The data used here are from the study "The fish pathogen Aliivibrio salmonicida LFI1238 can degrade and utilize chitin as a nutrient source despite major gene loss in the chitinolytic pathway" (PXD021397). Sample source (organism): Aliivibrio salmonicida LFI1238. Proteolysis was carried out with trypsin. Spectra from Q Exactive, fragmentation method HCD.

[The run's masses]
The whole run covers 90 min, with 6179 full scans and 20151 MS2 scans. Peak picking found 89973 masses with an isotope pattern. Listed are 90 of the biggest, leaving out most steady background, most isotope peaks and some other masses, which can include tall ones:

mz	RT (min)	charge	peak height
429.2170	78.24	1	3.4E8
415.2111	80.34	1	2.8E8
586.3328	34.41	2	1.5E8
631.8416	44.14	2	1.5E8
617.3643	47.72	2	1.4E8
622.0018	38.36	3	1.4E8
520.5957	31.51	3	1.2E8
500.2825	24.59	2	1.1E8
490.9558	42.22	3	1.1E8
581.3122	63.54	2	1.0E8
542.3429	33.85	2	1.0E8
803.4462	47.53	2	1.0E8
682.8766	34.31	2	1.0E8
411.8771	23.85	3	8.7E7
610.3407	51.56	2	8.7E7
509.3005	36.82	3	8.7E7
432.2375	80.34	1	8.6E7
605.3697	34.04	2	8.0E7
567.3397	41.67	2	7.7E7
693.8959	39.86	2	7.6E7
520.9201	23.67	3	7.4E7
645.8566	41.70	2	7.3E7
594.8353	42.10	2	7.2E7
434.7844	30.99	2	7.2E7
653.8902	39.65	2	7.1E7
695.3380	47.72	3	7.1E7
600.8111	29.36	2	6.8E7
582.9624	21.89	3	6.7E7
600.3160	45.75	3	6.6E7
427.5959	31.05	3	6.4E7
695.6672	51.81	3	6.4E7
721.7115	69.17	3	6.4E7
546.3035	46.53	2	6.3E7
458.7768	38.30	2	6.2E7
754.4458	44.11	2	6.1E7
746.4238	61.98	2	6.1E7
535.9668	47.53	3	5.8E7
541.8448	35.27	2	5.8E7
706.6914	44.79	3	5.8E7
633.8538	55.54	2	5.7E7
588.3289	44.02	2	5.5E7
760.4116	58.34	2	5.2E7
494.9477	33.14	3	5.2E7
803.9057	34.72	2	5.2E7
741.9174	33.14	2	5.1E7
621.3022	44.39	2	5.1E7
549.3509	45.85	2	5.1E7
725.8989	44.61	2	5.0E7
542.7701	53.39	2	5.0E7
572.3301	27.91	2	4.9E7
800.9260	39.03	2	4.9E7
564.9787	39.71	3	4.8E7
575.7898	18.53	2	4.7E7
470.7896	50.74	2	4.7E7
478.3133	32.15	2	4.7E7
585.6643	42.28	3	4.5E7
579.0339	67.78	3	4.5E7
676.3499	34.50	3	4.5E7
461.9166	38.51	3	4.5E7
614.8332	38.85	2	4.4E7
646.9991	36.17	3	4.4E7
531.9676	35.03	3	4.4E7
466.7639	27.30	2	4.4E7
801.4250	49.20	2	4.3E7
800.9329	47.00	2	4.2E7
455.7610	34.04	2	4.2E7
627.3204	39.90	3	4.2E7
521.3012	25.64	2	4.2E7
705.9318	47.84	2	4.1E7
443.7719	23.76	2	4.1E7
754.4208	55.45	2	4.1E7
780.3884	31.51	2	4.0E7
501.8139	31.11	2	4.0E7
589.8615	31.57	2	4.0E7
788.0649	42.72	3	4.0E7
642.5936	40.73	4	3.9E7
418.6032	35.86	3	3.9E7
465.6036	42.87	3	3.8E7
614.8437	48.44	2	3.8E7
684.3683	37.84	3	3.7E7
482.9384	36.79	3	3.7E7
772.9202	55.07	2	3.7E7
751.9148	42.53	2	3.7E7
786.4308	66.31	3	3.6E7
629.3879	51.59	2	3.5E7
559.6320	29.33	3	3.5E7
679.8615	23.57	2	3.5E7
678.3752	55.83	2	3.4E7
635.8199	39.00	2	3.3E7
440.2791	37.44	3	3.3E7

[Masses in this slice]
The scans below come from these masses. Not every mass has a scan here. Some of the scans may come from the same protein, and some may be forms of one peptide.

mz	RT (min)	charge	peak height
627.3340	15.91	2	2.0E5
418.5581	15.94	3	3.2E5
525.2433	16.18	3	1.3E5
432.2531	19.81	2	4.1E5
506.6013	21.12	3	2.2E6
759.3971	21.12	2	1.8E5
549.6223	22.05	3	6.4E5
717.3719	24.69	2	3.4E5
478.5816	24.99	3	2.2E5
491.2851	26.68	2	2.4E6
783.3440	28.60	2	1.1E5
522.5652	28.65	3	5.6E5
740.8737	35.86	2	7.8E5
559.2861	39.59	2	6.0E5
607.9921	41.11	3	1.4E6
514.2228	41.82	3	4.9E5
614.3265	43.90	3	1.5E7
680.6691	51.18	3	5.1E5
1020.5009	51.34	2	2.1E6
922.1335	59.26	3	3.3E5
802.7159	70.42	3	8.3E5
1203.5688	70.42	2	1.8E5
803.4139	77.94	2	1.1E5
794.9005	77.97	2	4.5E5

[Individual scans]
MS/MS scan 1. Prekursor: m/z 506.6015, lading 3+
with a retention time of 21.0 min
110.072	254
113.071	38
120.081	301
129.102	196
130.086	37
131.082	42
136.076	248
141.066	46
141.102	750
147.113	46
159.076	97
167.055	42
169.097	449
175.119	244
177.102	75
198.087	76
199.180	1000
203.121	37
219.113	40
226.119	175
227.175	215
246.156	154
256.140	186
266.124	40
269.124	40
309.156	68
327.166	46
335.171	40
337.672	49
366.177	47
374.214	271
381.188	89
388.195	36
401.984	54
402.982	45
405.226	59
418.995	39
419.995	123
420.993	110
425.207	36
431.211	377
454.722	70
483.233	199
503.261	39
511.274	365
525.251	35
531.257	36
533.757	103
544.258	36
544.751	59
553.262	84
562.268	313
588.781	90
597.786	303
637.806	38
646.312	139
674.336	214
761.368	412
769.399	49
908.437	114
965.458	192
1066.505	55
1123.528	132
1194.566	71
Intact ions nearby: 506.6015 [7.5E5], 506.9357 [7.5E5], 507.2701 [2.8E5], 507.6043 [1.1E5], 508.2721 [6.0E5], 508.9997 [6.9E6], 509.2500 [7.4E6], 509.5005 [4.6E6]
Ion assignments: y1+ 175.119 | y2+ 246.156 | y3+ 374.214 | y4+ 511.274 | y4++ 256.140 | y5+ 674.336 | y5++ 337.672 | y6+ 761.368 | y6++ 381.188 | y7+ 908.437 | y7++ 454.722 | y8+ 965.458 | y8++ 483.233 | y9+ 1066.505 | y9++ 533.757 | y10+ 1123.528 | y10++ 562.268 | y11+ 1194.566 | y11++ 597.786 | y12++ 646.312 | y12+++ 431.211 | b2+ 227.175 | y10-H2O++ 553.262 | y11-H2O++ 588.781 | a2+ 199.180 | GT-CO internal 131.082 | GT-H2O internal 141.066 | PA-CO internal 141.102 | GT internal 159.076 | PA internal 169.097 | PAG internal 226.119 | HQ internal 266.124 | PAGT internal 327.166 | PAGTGF internal 531.257 | imm H 110.072 | imm F 120.081 | imm Y 136.076
Candidates, best first:
#1 LIPAGTGFSYHQAR [99%]

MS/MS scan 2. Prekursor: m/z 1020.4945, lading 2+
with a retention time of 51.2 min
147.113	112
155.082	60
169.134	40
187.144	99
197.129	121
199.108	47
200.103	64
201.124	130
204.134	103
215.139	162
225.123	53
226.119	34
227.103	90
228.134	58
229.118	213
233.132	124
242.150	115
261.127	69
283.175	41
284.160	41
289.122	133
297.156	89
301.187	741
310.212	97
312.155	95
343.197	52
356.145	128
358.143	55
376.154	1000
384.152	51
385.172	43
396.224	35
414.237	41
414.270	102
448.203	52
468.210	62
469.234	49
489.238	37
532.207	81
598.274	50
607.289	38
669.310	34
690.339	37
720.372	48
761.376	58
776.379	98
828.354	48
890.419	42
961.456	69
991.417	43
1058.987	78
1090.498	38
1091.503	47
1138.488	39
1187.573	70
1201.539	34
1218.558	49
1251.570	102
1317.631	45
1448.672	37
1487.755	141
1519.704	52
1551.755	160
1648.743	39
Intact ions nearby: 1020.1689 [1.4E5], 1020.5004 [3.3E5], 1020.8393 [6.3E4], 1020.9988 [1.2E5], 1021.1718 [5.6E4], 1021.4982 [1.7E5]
Ion assignments: y1+ 147.113 | y2+ 204.134 | y3+ 301.187 | y4+ 414.270 | y14+ 1551.755 | y14++ 776.379 | b2+ 229.118 | b3+ 376.154 | b4+ 489.238 | y3-H2O+ 283.175 | y3-NH3+ 284.160 | y12-H2O++ 690.339 | y14-CH4SO+ 1487.755 | b3-CH4SO+ 312.155 | b3-H2O+ 358.143 | a2+ 201.124 | PG internal 155.082 | AQ internal 200.103 | IM[Oxidation]-CO internal 233.132 | IM[Oxidation] internal 261.127 | PAQ internal 297.156 | PGTE internal 385.172 | PGTEM[Oxidation] internal 532.207 | PAQYF internal 607.289 | PAQYFL internal 720.372
Candidates, best first:
#1 DIM[Oxidation]IPGTEM[Oxidation]PAQYFLPGK [90%]

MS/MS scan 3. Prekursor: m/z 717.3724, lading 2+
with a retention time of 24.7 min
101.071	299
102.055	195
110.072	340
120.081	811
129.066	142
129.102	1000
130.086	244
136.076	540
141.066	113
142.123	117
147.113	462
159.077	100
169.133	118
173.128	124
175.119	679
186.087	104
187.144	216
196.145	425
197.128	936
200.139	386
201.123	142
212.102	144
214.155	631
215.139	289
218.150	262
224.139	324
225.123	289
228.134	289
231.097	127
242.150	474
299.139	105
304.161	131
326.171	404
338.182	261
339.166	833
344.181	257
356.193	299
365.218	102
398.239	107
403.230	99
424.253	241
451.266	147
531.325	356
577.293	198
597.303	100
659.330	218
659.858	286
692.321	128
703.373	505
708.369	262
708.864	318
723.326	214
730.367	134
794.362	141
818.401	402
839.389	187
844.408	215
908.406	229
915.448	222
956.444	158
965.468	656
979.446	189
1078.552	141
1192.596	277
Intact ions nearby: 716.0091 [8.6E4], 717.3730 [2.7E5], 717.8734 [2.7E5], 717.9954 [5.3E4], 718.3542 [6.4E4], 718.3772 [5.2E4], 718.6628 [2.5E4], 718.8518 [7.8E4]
Ion assignments: y1+ 175.119 | y2+ 304.161 | y3+ 403.230 | y4+ 531.325 | y6+ 703.373 | y7+ 818.401 | y8+ 965.468 | y9+ 1078.552 | y10+ 1192.596 | b2+ 242.150 | b3+ 356.193 | b2-H2O+ 224.139 | b2-NH3+ 225.123 | b3-H2O+ 338.182 | b3-NH3+ 339.166 | b4-H2O+ 451.266 | a1+ 101.071 | a2+ 214.155 | precursor-H2O++ 708.369 | precursor-NH3++ 708.864 | LN-CO internal 200.139 | LN internal 228.134 | imm E 102.055 | imm F 120.081
Candidates, best first:
#1 QLNIFDGDKVER [99%]

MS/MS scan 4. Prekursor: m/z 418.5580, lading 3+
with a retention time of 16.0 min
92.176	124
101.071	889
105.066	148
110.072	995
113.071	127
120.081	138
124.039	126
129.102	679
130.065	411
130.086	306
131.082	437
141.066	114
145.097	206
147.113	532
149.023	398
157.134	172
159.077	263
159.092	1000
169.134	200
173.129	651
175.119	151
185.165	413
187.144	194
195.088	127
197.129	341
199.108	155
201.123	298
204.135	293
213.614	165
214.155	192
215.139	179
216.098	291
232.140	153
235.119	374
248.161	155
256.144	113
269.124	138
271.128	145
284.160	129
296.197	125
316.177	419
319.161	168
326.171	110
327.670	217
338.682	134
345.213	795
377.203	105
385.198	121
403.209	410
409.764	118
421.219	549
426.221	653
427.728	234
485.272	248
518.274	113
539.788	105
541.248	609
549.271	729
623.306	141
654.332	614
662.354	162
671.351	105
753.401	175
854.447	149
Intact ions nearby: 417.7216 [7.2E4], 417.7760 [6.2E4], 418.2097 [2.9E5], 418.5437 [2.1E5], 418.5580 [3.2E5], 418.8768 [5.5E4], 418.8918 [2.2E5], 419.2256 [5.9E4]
Ion assignments: y1+ 175.119 | y2+ 232.140 | y4+ 426.221 | y4++ 213.614 | y5+ 541.248 | y5++ 271.128 | y6+ 654.332 | y6++ 327.670 | y7+ 753.401 | y7++ 377.203 | y8+ 854.447 | y8++ 427.728 | b2+ 159.077 | y10-NH3++ 539.788 | b2-H2O+ 141.066 | b3-H2O+ 269.124 | a2+ 131.082 | imm Q 101.071 | imm H 110.072
Candidates, best first:
#1 ASQLTVIDGHGR [99%]
Looks chimeric with: HPVSPWGM[Oxidation]PTK (3+, m/z 418.21): y1+ 147.113 | b2+ 235.119 | y2+ 248.161 | y3+ 345.213 | b4+ 421.219 | b5+ 518.274 | y5+ 549.271

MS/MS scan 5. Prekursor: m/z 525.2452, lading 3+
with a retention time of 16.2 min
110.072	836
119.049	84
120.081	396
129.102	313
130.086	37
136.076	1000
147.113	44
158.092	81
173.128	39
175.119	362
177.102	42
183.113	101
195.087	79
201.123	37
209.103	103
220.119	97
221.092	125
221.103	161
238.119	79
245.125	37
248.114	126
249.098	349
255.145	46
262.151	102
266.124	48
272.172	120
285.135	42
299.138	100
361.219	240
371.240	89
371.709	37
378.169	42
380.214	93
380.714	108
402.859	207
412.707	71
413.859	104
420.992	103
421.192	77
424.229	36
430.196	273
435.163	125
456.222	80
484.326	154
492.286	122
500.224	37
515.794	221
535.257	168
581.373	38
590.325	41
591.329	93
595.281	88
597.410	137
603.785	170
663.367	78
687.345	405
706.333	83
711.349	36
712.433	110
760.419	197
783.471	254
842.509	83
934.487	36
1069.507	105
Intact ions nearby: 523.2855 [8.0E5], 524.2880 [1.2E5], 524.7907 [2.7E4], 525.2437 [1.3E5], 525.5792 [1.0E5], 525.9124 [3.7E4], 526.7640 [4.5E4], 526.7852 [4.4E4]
Ion assignments: y1+ 175.119 | y2+ 262.151 | y3+ 361.219 | y5+ 687.345 | y6++ 412.707 | y7++ 456.222 | y9+ 1069.507 | y9++ 535.257 | y10++ 603.785 | y10+++ 402.859 | b2+ 221.092 | y1-NH3+ 158.092 | y2-NH3+ 245.125 | HG internal 195.087 | FH internal 285.135 | imm H 110.072 | imm F 120.081 | imm Y 136.076
Candidates, best first:
#1 YGFHGTSHYYVSR [99%]

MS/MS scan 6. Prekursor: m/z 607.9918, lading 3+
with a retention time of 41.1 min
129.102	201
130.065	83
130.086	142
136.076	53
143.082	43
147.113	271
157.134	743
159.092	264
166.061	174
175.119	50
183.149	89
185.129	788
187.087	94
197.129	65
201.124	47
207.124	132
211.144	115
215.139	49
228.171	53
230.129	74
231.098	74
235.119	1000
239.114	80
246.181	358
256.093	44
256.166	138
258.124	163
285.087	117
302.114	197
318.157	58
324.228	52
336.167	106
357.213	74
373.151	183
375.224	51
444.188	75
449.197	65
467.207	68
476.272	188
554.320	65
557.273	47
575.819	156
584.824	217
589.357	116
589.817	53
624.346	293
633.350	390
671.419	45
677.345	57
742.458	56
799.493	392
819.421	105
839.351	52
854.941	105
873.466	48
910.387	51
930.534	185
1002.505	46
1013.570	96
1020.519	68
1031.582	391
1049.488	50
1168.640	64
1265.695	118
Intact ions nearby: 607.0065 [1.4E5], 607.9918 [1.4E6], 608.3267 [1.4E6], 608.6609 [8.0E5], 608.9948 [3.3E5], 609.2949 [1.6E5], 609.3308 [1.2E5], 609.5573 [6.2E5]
Ion assignments: y1+ 147.113 | y2+ 246.181 | y3+ 375.224 | y4+ 476.272 | y5+ 589.357 | y7+ 799.493 | y8+ 930.534 | y9+ 1031.582 | y10+ 1168.640 | y10++ 584.824 | y11+ 1265.695 | y11++ 633.350 | y14++ 819.421 | y15++ 854.941 | b2+ 185.129 | b3+ 256.166 | b5+ 557.273 | y1-H2O+ 129.102 | y1-NH3+ 130.086 | y3-H2O+ 357.213 | y4-NH3++ 230.129 | y9-H2O+ 1013.570 | y10-H2O++ 575.819 | y11-H2O++ 624.346 | a2+ 157.134 | a3+ 228.171 | AA internal 143.082 | PI-CO internal 183.149 | IT-H2O internal 197.129 | PH-CO internal 207.124 | PI internal 211.144 | IT internal 215.139 | TE internal 231.098 | PH internal 235.119 | HT internal 239.114 | AW internal 258.124 | WD internal 302.114 | PHT-H2O internal 318.157 | PII internal 324.228 | PHT internal 336.167 | AWD internal 373.151 | AAWD internal 444.188 | PHTM internal 467.207 | PIITE internal 554.320 | PHTMPI internal 677.345 | imm W 159.092
Candidates, best first:
#1 IAAWDPHTMPIITEVK [99%]

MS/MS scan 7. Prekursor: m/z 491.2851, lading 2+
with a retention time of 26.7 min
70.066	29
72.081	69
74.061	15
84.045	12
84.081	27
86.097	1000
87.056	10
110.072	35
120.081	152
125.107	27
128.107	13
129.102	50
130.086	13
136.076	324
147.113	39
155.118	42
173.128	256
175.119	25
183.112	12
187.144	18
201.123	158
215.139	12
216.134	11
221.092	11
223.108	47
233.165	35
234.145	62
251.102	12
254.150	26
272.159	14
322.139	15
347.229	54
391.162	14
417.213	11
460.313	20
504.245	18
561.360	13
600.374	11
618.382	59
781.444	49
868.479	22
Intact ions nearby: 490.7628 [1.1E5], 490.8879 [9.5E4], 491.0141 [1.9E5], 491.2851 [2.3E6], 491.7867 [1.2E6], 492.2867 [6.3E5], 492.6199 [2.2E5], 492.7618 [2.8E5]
Ion assignments: y1+ 147.113 | y2+ 234.145 | y3+ 347.229 | y4+ 460.313 | y5+ 561.360 | y6+ 618.382 | y7+ 781.444 | y8+ 868.479 | b2+ 201.123 | y1-H2O+ 129.102 | y1-NH3+ 130.086 | y2-H2O+ 216.134 | y6-H2O+ 600.374 | b2-H2O+ 183.112 | b5-H2O+ 504.245 | a2+ 173.128 | TI-CO internal 187.144 | TI internal 215.139 | YG internal 221.092 | SY-CO internal 223.108 | SY internal 251.102 | GTI-H2O internal 254.150 | GTI internal 272.159 | YGT internal 322.139 | imm T 74.061 | imm K-NH3 84.081 | imm L/I 86.097 | imm Y 136.076
Candidates, best first:
#1 LSYGTILSK [99%]

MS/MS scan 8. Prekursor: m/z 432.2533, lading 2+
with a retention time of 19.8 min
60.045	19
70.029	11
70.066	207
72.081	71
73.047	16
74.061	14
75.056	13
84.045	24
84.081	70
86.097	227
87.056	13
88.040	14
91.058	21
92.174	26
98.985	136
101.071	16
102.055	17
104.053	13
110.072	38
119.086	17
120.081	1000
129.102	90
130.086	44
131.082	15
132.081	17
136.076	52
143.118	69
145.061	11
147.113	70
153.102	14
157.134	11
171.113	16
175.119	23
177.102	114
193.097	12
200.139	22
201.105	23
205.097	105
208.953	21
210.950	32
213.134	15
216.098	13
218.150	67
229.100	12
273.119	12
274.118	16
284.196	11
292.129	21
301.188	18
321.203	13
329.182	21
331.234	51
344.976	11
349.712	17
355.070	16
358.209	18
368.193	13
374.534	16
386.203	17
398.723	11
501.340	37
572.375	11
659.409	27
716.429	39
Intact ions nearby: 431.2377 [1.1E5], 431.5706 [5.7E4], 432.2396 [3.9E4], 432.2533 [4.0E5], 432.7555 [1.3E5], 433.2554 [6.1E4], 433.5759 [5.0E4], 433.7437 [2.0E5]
Ion assignments: y1+ 147.113 | y2+ 218.150 | y3+ 331.234 | y5+ 501.340 | y6+ 572.375 | y7+ 659.409 | y8+ 716.429 | b2+ 205.097 | b3+ 292.129 | y1-H2O+ 129.102 | y1-NH3+ 130.086 | y2-H2O+ 200.139 | y7-H2O++ 321.203 | y8-H2O++ 349.712 | b3-H2O+ 274.118 | a2+ 177.102 | GI-CO internal 143.118 | GS internal 145.061 | GI internal 171.113 | GSA internal 216.098 | GSAG internal 273.119 | GII internal 284.196 | SAGI internal 329.182 | imm S 60.045 | imm K-NH3 84.081 | imm L/I 86.097 | imm F 120.081
Candidates, best first:
#1 FGSAGIIAK [99%]

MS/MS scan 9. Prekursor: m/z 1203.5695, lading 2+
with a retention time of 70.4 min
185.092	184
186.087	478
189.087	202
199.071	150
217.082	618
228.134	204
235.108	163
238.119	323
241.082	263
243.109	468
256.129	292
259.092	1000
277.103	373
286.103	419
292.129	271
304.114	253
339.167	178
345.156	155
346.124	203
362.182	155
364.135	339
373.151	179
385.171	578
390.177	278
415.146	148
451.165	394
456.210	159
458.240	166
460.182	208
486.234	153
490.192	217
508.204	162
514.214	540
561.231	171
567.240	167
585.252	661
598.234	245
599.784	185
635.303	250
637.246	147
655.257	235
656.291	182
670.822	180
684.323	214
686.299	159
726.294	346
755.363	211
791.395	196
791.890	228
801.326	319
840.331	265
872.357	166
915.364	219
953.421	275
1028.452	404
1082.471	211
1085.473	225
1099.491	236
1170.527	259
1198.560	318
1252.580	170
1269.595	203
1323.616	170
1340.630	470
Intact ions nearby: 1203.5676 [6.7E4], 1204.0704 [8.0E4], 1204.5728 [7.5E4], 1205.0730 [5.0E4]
Ion assignments: y2+ 277.103 | y3+ 364.135 | y4+ 451.165 | y5+ 598.234 | y6+ 655.257 | y7+ 726.294 | y8+ 840.331 | y9+ 953.421 | b7+ 684.323 | b8+ 755.363 | b11+ 1085.473 | b12+ 1198.560 | b13+ 1269.595 | b14+ 1340.630 | y2-H2O+ 259.092 | y3-H2O+ 346.124 | y6-H2O+ 637.246 | b13-NH3+ 1252.580 | b14-NH3+ 1323.616 | APS-H2O internal 238.119 | NAG internal 243.109 | APS internal 256.129 | SSE-H2O internal 286.103 | GFS internal 292.129 | SSE internal 304.114 | PSAE internal 385.171 | NAGF internal 390.177 | PSAEE internal 514.214 | PSAEEA internal 585.252
Candidates, best first:
#1 VAPSAEEATDNLAALLNAGFSSEE [99%]

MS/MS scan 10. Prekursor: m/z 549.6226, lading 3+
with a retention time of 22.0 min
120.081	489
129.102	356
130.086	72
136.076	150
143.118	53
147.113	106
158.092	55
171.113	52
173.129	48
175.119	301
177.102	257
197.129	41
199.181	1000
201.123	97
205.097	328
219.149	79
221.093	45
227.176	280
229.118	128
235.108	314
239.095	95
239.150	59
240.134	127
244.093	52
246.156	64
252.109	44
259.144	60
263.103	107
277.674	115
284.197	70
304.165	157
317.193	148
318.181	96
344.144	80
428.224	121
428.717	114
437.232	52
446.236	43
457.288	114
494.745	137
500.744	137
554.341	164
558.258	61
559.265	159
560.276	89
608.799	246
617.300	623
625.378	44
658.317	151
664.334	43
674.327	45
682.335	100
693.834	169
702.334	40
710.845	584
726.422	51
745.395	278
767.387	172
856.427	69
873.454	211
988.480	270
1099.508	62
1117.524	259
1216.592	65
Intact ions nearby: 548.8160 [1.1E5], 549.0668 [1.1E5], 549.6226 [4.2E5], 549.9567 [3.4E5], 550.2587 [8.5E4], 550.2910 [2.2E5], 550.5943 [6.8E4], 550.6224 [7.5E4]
Ion assignments: y1+ 175.119 | y2+ 246.156 | y3+ 317.193 | y4+ 446.236 | y5+ 560.276 | y6+ 617.300 | y7+ 745.395 | y8+ 873.454 | y8++ 437.232 | y9+ 988.480 | y9++ 494.745 | y10+ 1117.524 | y10++ 559.265 | y11+ 1216.592 | y11++ 608.799 | y12++ 682.335 | y13++ 710.845 | y14++ 767.387 | b2+ 227.176 | b3+ 284.197 | y1-NH3+ 158.092 | y4-H2O+ 428.224 | y8-NH3+ 856.427 | y8-NH3++ 428.717 | y10-H2O+ 1099.508 | y13-NH3++ 702.334 | a2+ 199.181 | LG-CO internal 143.118 | LG internal 171.113 | GF-CO internal 177.102 | VE-CO internal 201.123 | GF internal 205.097 | VE internal 229.118 | DQ internal 244.093 | GFV internal 304.165 | LGF internal 318.181 | VED internal 344.144 | imm F 120.081
Candidates, best first:
#1 ILGFVEDQKGNEAAR [99%]
Looks chimeric with: HNVTKPVVSYIAGVTAPPGKR (4+, m/z 548.56): b2+ 252.109 | y4+ 457.288 | y5+ 554.341 | y6+ 625.378 | y7+ 726.422

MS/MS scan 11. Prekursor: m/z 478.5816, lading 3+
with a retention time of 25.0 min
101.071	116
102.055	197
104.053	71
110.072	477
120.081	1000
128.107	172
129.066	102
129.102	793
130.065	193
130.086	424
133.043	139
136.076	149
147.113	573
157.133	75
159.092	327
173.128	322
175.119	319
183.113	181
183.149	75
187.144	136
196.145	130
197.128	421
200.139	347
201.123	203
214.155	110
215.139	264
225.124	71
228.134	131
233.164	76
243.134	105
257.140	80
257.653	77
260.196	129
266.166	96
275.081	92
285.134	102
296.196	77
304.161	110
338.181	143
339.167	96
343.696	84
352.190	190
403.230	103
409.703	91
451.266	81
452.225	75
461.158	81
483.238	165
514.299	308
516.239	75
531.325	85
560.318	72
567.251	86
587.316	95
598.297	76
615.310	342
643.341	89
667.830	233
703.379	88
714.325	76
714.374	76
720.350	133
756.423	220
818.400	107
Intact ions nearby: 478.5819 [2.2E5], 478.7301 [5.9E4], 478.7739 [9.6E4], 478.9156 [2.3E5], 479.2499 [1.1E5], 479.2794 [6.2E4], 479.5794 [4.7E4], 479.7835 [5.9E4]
The same neutral mass as scan 3, at another charge and at about the same time. Shared peaks include that scan's y1+, y2+, y3+, y4+, y6+ and y7+.
Ion assignments: y1+ 175.119 | y2+ 304.161 | y3+ 403.230 | y4+ 531.325 | y4++ 266.166 | y6+ 703.379 | y6++ 352.190 | y7+ 818.400 | y7++ 409.703 | y8++ 483.238 | y4-NH3+ 514.299 | y4-NH3++ 257.653 | b2-NH3+ 225.124 | b3-H2O+ 338.181 | b3-NH3+ 339.167 | b4-H2O+ 451.266 | a1+ 101.071 | a2+ 214.155 | imm E 102.055 | imm F 120.081
Candidates, best first:
#1 QLNIFDGDKVER [90%]

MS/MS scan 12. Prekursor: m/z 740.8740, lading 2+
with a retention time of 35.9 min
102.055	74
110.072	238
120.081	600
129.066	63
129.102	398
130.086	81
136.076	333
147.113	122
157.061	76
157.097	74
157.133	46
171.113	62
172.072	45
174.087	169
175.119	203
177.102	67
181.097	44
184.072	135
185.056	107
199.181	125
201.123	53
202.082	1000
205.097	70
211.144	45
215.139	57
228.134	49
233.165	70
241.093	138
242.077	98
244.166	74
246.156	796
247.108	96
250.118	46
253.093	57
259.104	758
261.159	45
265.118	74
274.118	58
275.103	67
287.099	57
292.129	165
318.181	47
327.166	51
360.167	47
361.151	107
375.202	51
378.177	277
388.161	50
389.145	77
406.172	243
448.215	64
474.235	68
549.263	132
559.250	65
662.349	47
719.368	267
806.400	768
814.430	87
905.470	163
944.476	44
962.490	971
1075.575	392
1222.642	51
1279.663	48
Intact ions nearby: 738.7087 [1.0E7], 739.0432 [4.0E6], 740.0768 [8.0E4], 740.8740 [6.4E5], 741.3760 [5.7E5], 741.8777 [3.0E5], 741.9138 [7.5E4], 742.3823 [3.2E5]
Ion assignments: y1+ 175.119 | y2+ 246.156 | y4+ 448.215 | y5+ 549.263 | y6+ 662.349 | y7+ 719.368 | y8+ 806.400 | y9+ 905.470 | y10+ 962.490 | y11+ 1075.575 | y12+ 1222.642 | y13+ 1279.663 | b2+ 202.082 | b3+ 259.104 | b4+ 406.172 | y10-H2O+ 944.476 | b2-H2O+ 184.072 | b2-NH3+ 185.056 | b3-H2O+ 241.093 | b3-NH3+ 242.077 | b4-H2O+ 388.161 | b4-NH3+ 389.145 | b6-NH3+ 559.250 | a2+ 174.087 | a4+ 378.177 | GV-CO internal 129.102 | GV internal 157.097 | LG internal 171.113 | GF-CO internal 177.102 | GF internal 205.097 | LT internal 215.139 | FL-CO internal 233.165 | FL internal 261.159 | SGF-H2O internal 274.118 | SGF internal 292.129 | GFL internal 318.181 | GFLG internal 375.202 | imm F 120.081
Candidates, best first:
#1 NSGFLGVSGLTSDAR [99%]

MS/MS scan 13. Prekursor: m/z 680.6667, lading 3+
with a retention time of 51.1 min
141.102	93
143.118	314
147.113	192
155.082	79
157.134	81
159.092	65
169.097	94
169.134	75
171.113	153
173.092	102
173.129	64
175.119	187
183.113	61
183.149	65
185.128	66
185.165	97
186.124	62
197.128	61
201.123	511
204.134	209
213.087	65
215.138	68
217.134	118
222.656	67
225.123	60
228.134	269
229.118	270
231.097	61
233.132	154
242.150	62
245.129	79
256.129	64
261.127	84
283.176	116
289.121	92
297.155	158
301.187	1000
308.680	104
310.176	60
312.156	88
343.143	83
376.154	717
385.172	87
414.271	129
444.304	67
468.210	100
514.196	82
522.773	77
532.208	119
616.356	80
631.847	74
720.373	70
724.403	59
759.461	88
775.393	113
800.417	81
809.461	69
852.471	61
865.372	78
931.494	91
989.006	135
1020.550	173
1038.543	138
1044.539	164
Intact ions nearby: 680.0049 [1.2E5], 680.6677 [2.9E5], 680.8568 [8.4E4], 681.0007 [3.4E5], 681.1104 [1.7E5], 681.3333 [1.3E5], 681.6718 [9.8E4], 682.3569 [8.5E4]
The same neutral mass as scan 2, in a different charge state and at about the same time. The peaks in common include scan 2's b2+, b3+, y1+, y2+, y3+ and y4+.
Ion assignments: y1+ 147.113 | y2+ 204.134 | y3+ 301.187 | y4+ 414.271 | y6+ 724.403 | y9+ 1020.550 | b2+ 229.118 | b3+ 376.154 | y2-H2O+ 186.124 | y3-H2O+ 283.176 | b3-CH4SO+ 312.156 | a2+ 201.123 | PGT internal 256.129 | PAQ internal 297.155 | PGTE internal 385.172 | PGTEM[Oxidation] internal 532.208 | PAQYFL internal 720.373
Candidates, best first:
#1 DIM[Oxidation]IPGTEM[Oxidation]PAQYFLPGK [99%]

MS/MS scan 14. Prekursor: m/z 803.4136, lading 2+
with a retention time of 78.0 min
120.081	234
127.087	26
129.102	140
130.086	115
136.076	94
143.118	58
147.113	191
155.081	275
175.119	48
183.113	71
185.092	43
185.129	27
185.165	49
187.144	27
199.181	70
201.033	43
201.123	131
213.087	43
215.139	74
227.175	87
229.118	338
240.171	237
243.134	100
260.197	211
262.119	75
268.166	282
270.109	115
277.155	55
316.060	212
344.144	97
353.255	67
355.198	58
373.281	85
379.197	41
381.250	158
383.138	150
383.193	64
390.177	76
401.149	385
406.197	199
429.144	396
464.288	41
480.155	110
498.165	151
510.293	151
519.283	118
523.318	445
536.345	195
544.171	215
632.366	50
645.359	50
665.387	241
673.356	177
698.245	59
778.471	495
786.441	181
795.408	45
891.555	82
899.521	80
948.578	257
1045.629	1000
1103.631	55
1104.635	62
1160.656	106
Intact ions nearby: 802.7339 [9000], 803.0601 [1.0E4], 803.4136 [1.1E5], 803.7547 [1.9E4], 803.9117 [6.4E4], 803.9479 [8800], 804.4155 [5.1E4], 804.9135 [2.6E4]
Ion assignments: y1+ 147.113 | y2+ 260.197 | y3+ 373.281 | y4+ 536.345 | y5+ 665.387 | y6+ 778.471 | y7+ 891.555 | y8+ 948.578 | y9+ 1045.629 | y9++ 523.318 | y10+ 1160.656 | y1-H2O+ 129.102 | y1-NH3+ 130.086 | PGI internal 268.166 | DPG internal 270.109 | DLD internal 344.144 | PGII internal 381.250 | LDPG internal 383.193 | IEY internal 406.197 | PGIIE internal 510.293 | IIEY internal 519.283 | PGIIEY internal 673.356 | imm Y 136.076
Candidates, best first:
#1 C[Carbamidomethyl]GDLDPGIIEYLLK [99%]

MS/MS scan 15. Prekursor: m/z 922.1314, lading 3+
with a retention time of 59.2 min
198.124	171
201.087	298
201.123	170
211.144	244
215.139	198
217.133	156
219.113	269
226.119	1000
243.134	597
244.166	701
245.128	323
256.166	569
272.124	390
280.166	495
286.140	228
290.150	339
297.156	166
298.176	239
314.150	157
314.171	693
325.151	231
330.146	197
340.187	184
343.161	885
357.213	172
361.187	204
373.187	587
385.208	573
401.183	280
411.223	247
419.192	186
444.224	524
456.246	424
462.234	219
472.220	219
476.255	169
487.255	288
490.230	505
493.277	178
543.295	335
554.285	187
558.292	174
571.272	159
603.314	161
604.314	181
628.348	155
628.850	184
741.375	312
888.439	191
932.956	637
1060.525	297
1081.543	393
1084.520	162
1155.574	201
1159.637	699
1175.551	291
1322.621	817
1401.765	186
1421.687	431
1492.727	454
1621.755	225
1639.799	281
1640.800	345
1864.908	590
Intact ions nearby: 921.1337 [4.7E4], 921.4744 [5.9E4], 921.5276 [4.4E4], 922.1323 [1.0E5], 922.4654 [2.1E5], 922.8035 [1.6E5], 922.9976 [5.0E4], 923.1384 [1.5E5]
Ion assignments: y2+ 244.166 | y4+ 476.255 | y5+ 604.314 | y6+ 741.375 | y7+ 888.439 | y9+ 1060.525 | y10+ 1175.551 | y11+ 1322.621 | y12+ 1421.687 | y13+ 1492.727 | y14+ 1639.799 | y16+ 1864.908 | y16++ 932.956 | y19++ 1081.543 | b3+ 256.166 | b4+ 385.208 | b5+ 456.246 | b6+ 603.314 | a4+ 357.213 | PSL-H2O internal 280.166 | PSL internal 298.176 | AIE internal 314.171 | TMP internal 330.146 | PQF internal 373.187 | PQFA internal 444.224 | PQFAV internal 543.295 | y14+ 13C 1640.800
Candidates, best first:
#1 AAIEAFPSLPQFAVFDTAFHQTMPK [99%]
Looks chimeric with: GDLGVEIPVEEVIFAQK (2+, m/z 922.00): b3+ 286.140 | b4+ 343.161 | y4+ 493.277 | b6+ 571.272 | y10+ 1159.637 | y12+ 1401.765

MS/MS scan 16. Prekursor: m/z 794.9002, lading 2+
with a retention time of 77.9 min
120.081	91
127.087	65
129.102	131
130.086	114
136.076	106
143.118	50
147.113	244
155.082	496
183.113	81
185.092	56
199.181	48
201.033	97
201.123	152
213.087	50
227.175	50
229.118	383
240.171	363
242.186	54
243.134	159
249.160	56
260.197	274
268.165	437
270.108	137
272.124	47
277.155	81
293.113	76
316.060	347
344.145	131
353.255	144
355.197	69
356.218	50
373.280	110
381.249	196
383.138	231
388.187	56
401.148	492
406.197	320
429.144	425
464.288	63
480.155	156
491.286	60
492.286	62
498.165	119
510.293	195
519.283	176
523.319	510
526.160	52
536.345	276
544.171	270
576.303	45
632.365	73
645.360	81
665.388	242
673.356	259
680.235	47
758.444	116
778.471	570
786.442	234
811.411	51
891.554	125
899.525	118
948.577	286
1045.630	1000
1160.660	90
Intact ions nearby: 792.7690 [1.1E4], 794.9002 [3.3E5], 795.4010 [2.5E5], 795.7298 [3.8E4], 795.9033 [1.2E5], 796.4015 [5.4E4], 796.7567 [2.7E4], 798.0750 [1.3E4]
Against scan 14, this peptide measures about 17.03 Da lighter. Recurring here: that scan's y4+, y5+, y6+, y7+, y8+, y9+, y9++ and y10+.
Ion assignments: y1+ 147.113 | y2+ 260.197 | y3+ 373.280 | y4+ 536.345 | y5+ 665.388 | y6+ 778.471 | y7+ 891.554 | y8+ 948.577 | y9+ 1045.630 | y9++ 523.319 | y10+ 1160.660 | b2+ 201.033 | b3+ 316.060 | b4+ 429.144 | b5+ 544.171 | y1-H2O+ 129.102 | y1-NH3+ 130.086 | y2-H2O+ 242.186 | b5-H2O+ 526.160 | b7-H2O+ 680.235 | a4+ 401.148 | PG-CO internal 127.087 | PG internal 155.082 | DP-CO internal 185.092 | II-CO internal 199.181 | DL-CO internal 201.123 | DP internal 213.087 | II internal 227.175 | DL internal 229.118 | IE internal 243.134 | YL-CO internal 249.160 | PGI internal 268.165 | DPG internal 270.108 | YL internal 277.155 | EY internal 293.113 | DLD internal 344.145 | IIE internal 356.218 | PGII internal 381.249 | IEY-H2O internal 388.187 | IEY internal 406.197 | PGIIE internal 510.293 | IIEY internal 519.283 | PGIIEY internal 673.356 | imm Y 136.076
Candidates, best first:
#1 C[Pyro-carbamidomethyl]GDLDPGIIEYLLK [75%]

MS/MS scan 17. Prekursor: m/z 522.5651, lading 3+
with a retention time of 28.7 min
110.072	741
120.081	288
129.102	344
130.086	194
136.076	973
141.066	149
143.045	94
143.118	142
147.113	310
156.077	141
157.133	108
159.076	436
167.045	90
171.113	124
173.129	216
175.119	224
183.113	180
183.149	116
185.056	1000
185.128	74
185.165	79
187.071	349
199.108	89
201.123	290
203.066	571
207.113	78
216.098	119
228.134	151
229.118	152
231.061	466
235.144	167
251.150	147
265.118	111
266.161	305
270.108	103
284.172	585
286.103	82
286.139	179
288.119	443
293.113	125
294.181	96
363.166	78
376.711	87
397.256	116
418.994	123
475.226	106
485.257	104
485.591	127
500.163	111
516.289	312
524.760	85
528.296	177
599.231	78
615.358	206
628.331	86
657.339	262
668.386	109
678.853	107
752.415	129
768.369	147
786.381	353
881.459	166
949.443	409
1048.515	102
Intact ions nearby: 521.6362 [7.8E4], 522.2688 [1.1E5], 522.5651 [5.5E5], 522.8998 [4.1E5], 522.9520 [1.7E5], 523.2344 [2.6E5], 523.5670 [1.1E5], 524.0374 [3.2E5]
Ion assignments: y1+ 147.113 | y2+ 284.172 | y3+ 397.256 | y4+ 528.296 | y5+ 657.339 | y6+ 786.381 | y7+ 949.443 | y7++ 475.226 | y8+ 1048.515 | y8++ 524.760 | b2+ 231.061 | y1-H2O+ 129.102 | y1-NH3+ 130.086 | y2-H2O+ 266.161 | y6-H2O+ 768.369 | b5-H2O+ 500.163 | b6-H2O+ 599.231 | a2+ 203.066 | TG-H2O internal 141.066 | TG internal 159.076 | GE internal 187.071 | EV-CO internal 201.123 | EV internal 229.118 | IH internal 251.150 | YE-CO internal 265.118 | TGE-H2O internal 270.108 | GEV internal 286.139 | TGE internal 288.119 | YE internal 293.113 | imm H 110.072 | imm Y 136.076
Candidates, best first:
#1 DDTGEVYEEMIHK [99%]

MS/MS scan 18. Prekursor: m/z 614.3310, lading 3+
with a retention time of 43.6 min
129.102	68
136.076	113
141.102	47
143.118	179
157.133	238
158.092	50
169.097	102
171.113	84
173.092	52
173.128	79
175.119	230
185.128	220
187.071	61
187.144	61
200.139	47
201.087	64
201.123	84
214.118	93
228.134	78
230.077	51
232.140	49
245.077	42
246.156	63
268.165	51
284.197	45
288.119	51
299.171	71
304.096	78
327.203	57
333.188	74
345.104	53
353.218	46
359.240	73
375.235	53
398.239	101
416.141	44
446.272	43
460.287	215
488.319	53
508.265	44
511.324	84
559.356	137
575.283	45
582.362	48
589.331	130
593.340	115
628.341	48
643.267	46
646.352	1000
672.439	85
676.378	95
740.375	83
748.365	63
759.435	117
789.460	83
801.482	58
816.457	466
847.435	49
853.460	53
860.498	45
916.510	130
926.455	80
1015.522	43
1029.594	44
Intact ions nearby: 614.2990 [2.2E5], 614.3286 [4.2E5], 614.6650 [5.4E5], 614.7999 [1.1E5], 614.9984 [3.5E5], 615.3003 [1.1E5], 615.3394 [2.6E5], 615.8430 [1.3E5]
Ion assignments: y1+ 175.119 | y2+ 246.156 | y3+ 359.240 | y4+ 460.287 | y5+ 589.331 | y6+ 646.352 | y7+ 759.435 | y8+ 816.457 | b2+ 185.128 | b3+ 284.197 | b4+ 398.239 | b5+ 511.324 | b6+ 582.362 | b10+ 926.455 | y1-NH3+ 158.092 | y6-H2O+ 628.341 | a2+ 157.133 | GI-CO internal 143.118 | GI internal 171.113 | AD internal 187.071 | NL-CO internal 200.139 | VN internal 214.118 | NL internal 228.134 | DGG internal 230.077 | GET internal 288.119 | NLA internal 299.171 | IVN internal 327.203 | DGGD internal 345.104
Candidates, best first:
#1 AIVNLADGGDVGIGETLAR [99%]

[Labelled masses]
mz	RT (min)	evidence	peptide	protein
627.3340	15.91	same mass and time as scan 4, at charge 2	ASQLTVIDGHGR	rpoC
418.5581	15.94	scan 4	ASQLTVIDGHGR	rpoC
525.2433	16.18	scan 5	YGFHGTSHYYVSR	ackA
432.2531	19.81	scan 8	FGSAGIIAK	ackA
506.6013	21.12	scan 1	LIPAGTGFSYHQAR	rpoC
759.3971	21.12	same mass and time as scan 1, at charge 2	LIPAGTGFSYHQAR	rpoC
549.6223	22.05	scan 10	ILGFVEDQKGNEAAR	ackA
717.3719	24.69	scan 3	QLNIFDGDKVER	rpoC
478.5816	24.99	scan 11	QLNIFDGDKVER	rpoC
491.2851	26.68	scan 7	LSYGTILSK	rpoC
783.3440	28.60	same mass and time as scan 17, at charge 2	DDTGEVYEEMIHK	rpoC
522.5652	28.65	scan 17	DDTGEVYEEMIHK	rpoC
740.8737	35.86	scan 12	NSGFLGVSGLTSDAR	ackA
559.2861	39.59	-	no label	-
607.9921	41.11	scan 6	IAAWDPHTMPIITEVK	rpoC
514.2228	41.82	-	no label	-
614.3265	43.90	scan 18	AIVNLADGGDVGIGETLAR	rpoC
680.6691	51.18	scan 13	DIM[Oxidation]IPGTEM[Oxidation]PAQYFLPGK	rpoC
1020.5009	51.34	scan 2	DIM[Oxidation]IPGTEM[Oxidation]PAQYFLPGK	rpoC
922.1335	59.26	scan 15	AAIEAFPSLPQFAVFDTAFHQTMPK	ackA
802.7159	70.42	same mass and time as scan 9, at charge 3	VAPSAEEATDNLAALLNAGFSSEE	rpoC
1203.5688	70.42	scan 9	VAPSAEEATDNLAALLNAGFSSEE	rpoC
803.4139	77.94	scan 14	C[Carbamidomethyl]GDLDPGIIEYLLK	ackA
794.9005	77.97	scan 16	C[Pyro-carbamidomethyl]GDLDPGIIEYLLK (uncertain)	ackA, if the peptide is right

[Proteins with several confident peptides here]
- Scans 1, 2, 3, 4, 6, 7, 9, 11, 13, 17 and 18: 9 peptides of DNA-directed RNA polymerase subunit beta' (rpoC, B6ENR2). These scans cover residues 979-990, 997-1005, 1017-1032, 1087-1123, 1180-1192, 1195-1206, 1356-1369 and 1378-1401 of its 1401 residues.
- Scans 5, 8, 10, 12, 14 and 15: 6 peptides of Acetate kinase (ackA, B6ESI8). These scans cover residues 156-180, 200-212, 265-278, 293-307 and 371-394 of its 421 residues. Scan 16 may belong here too.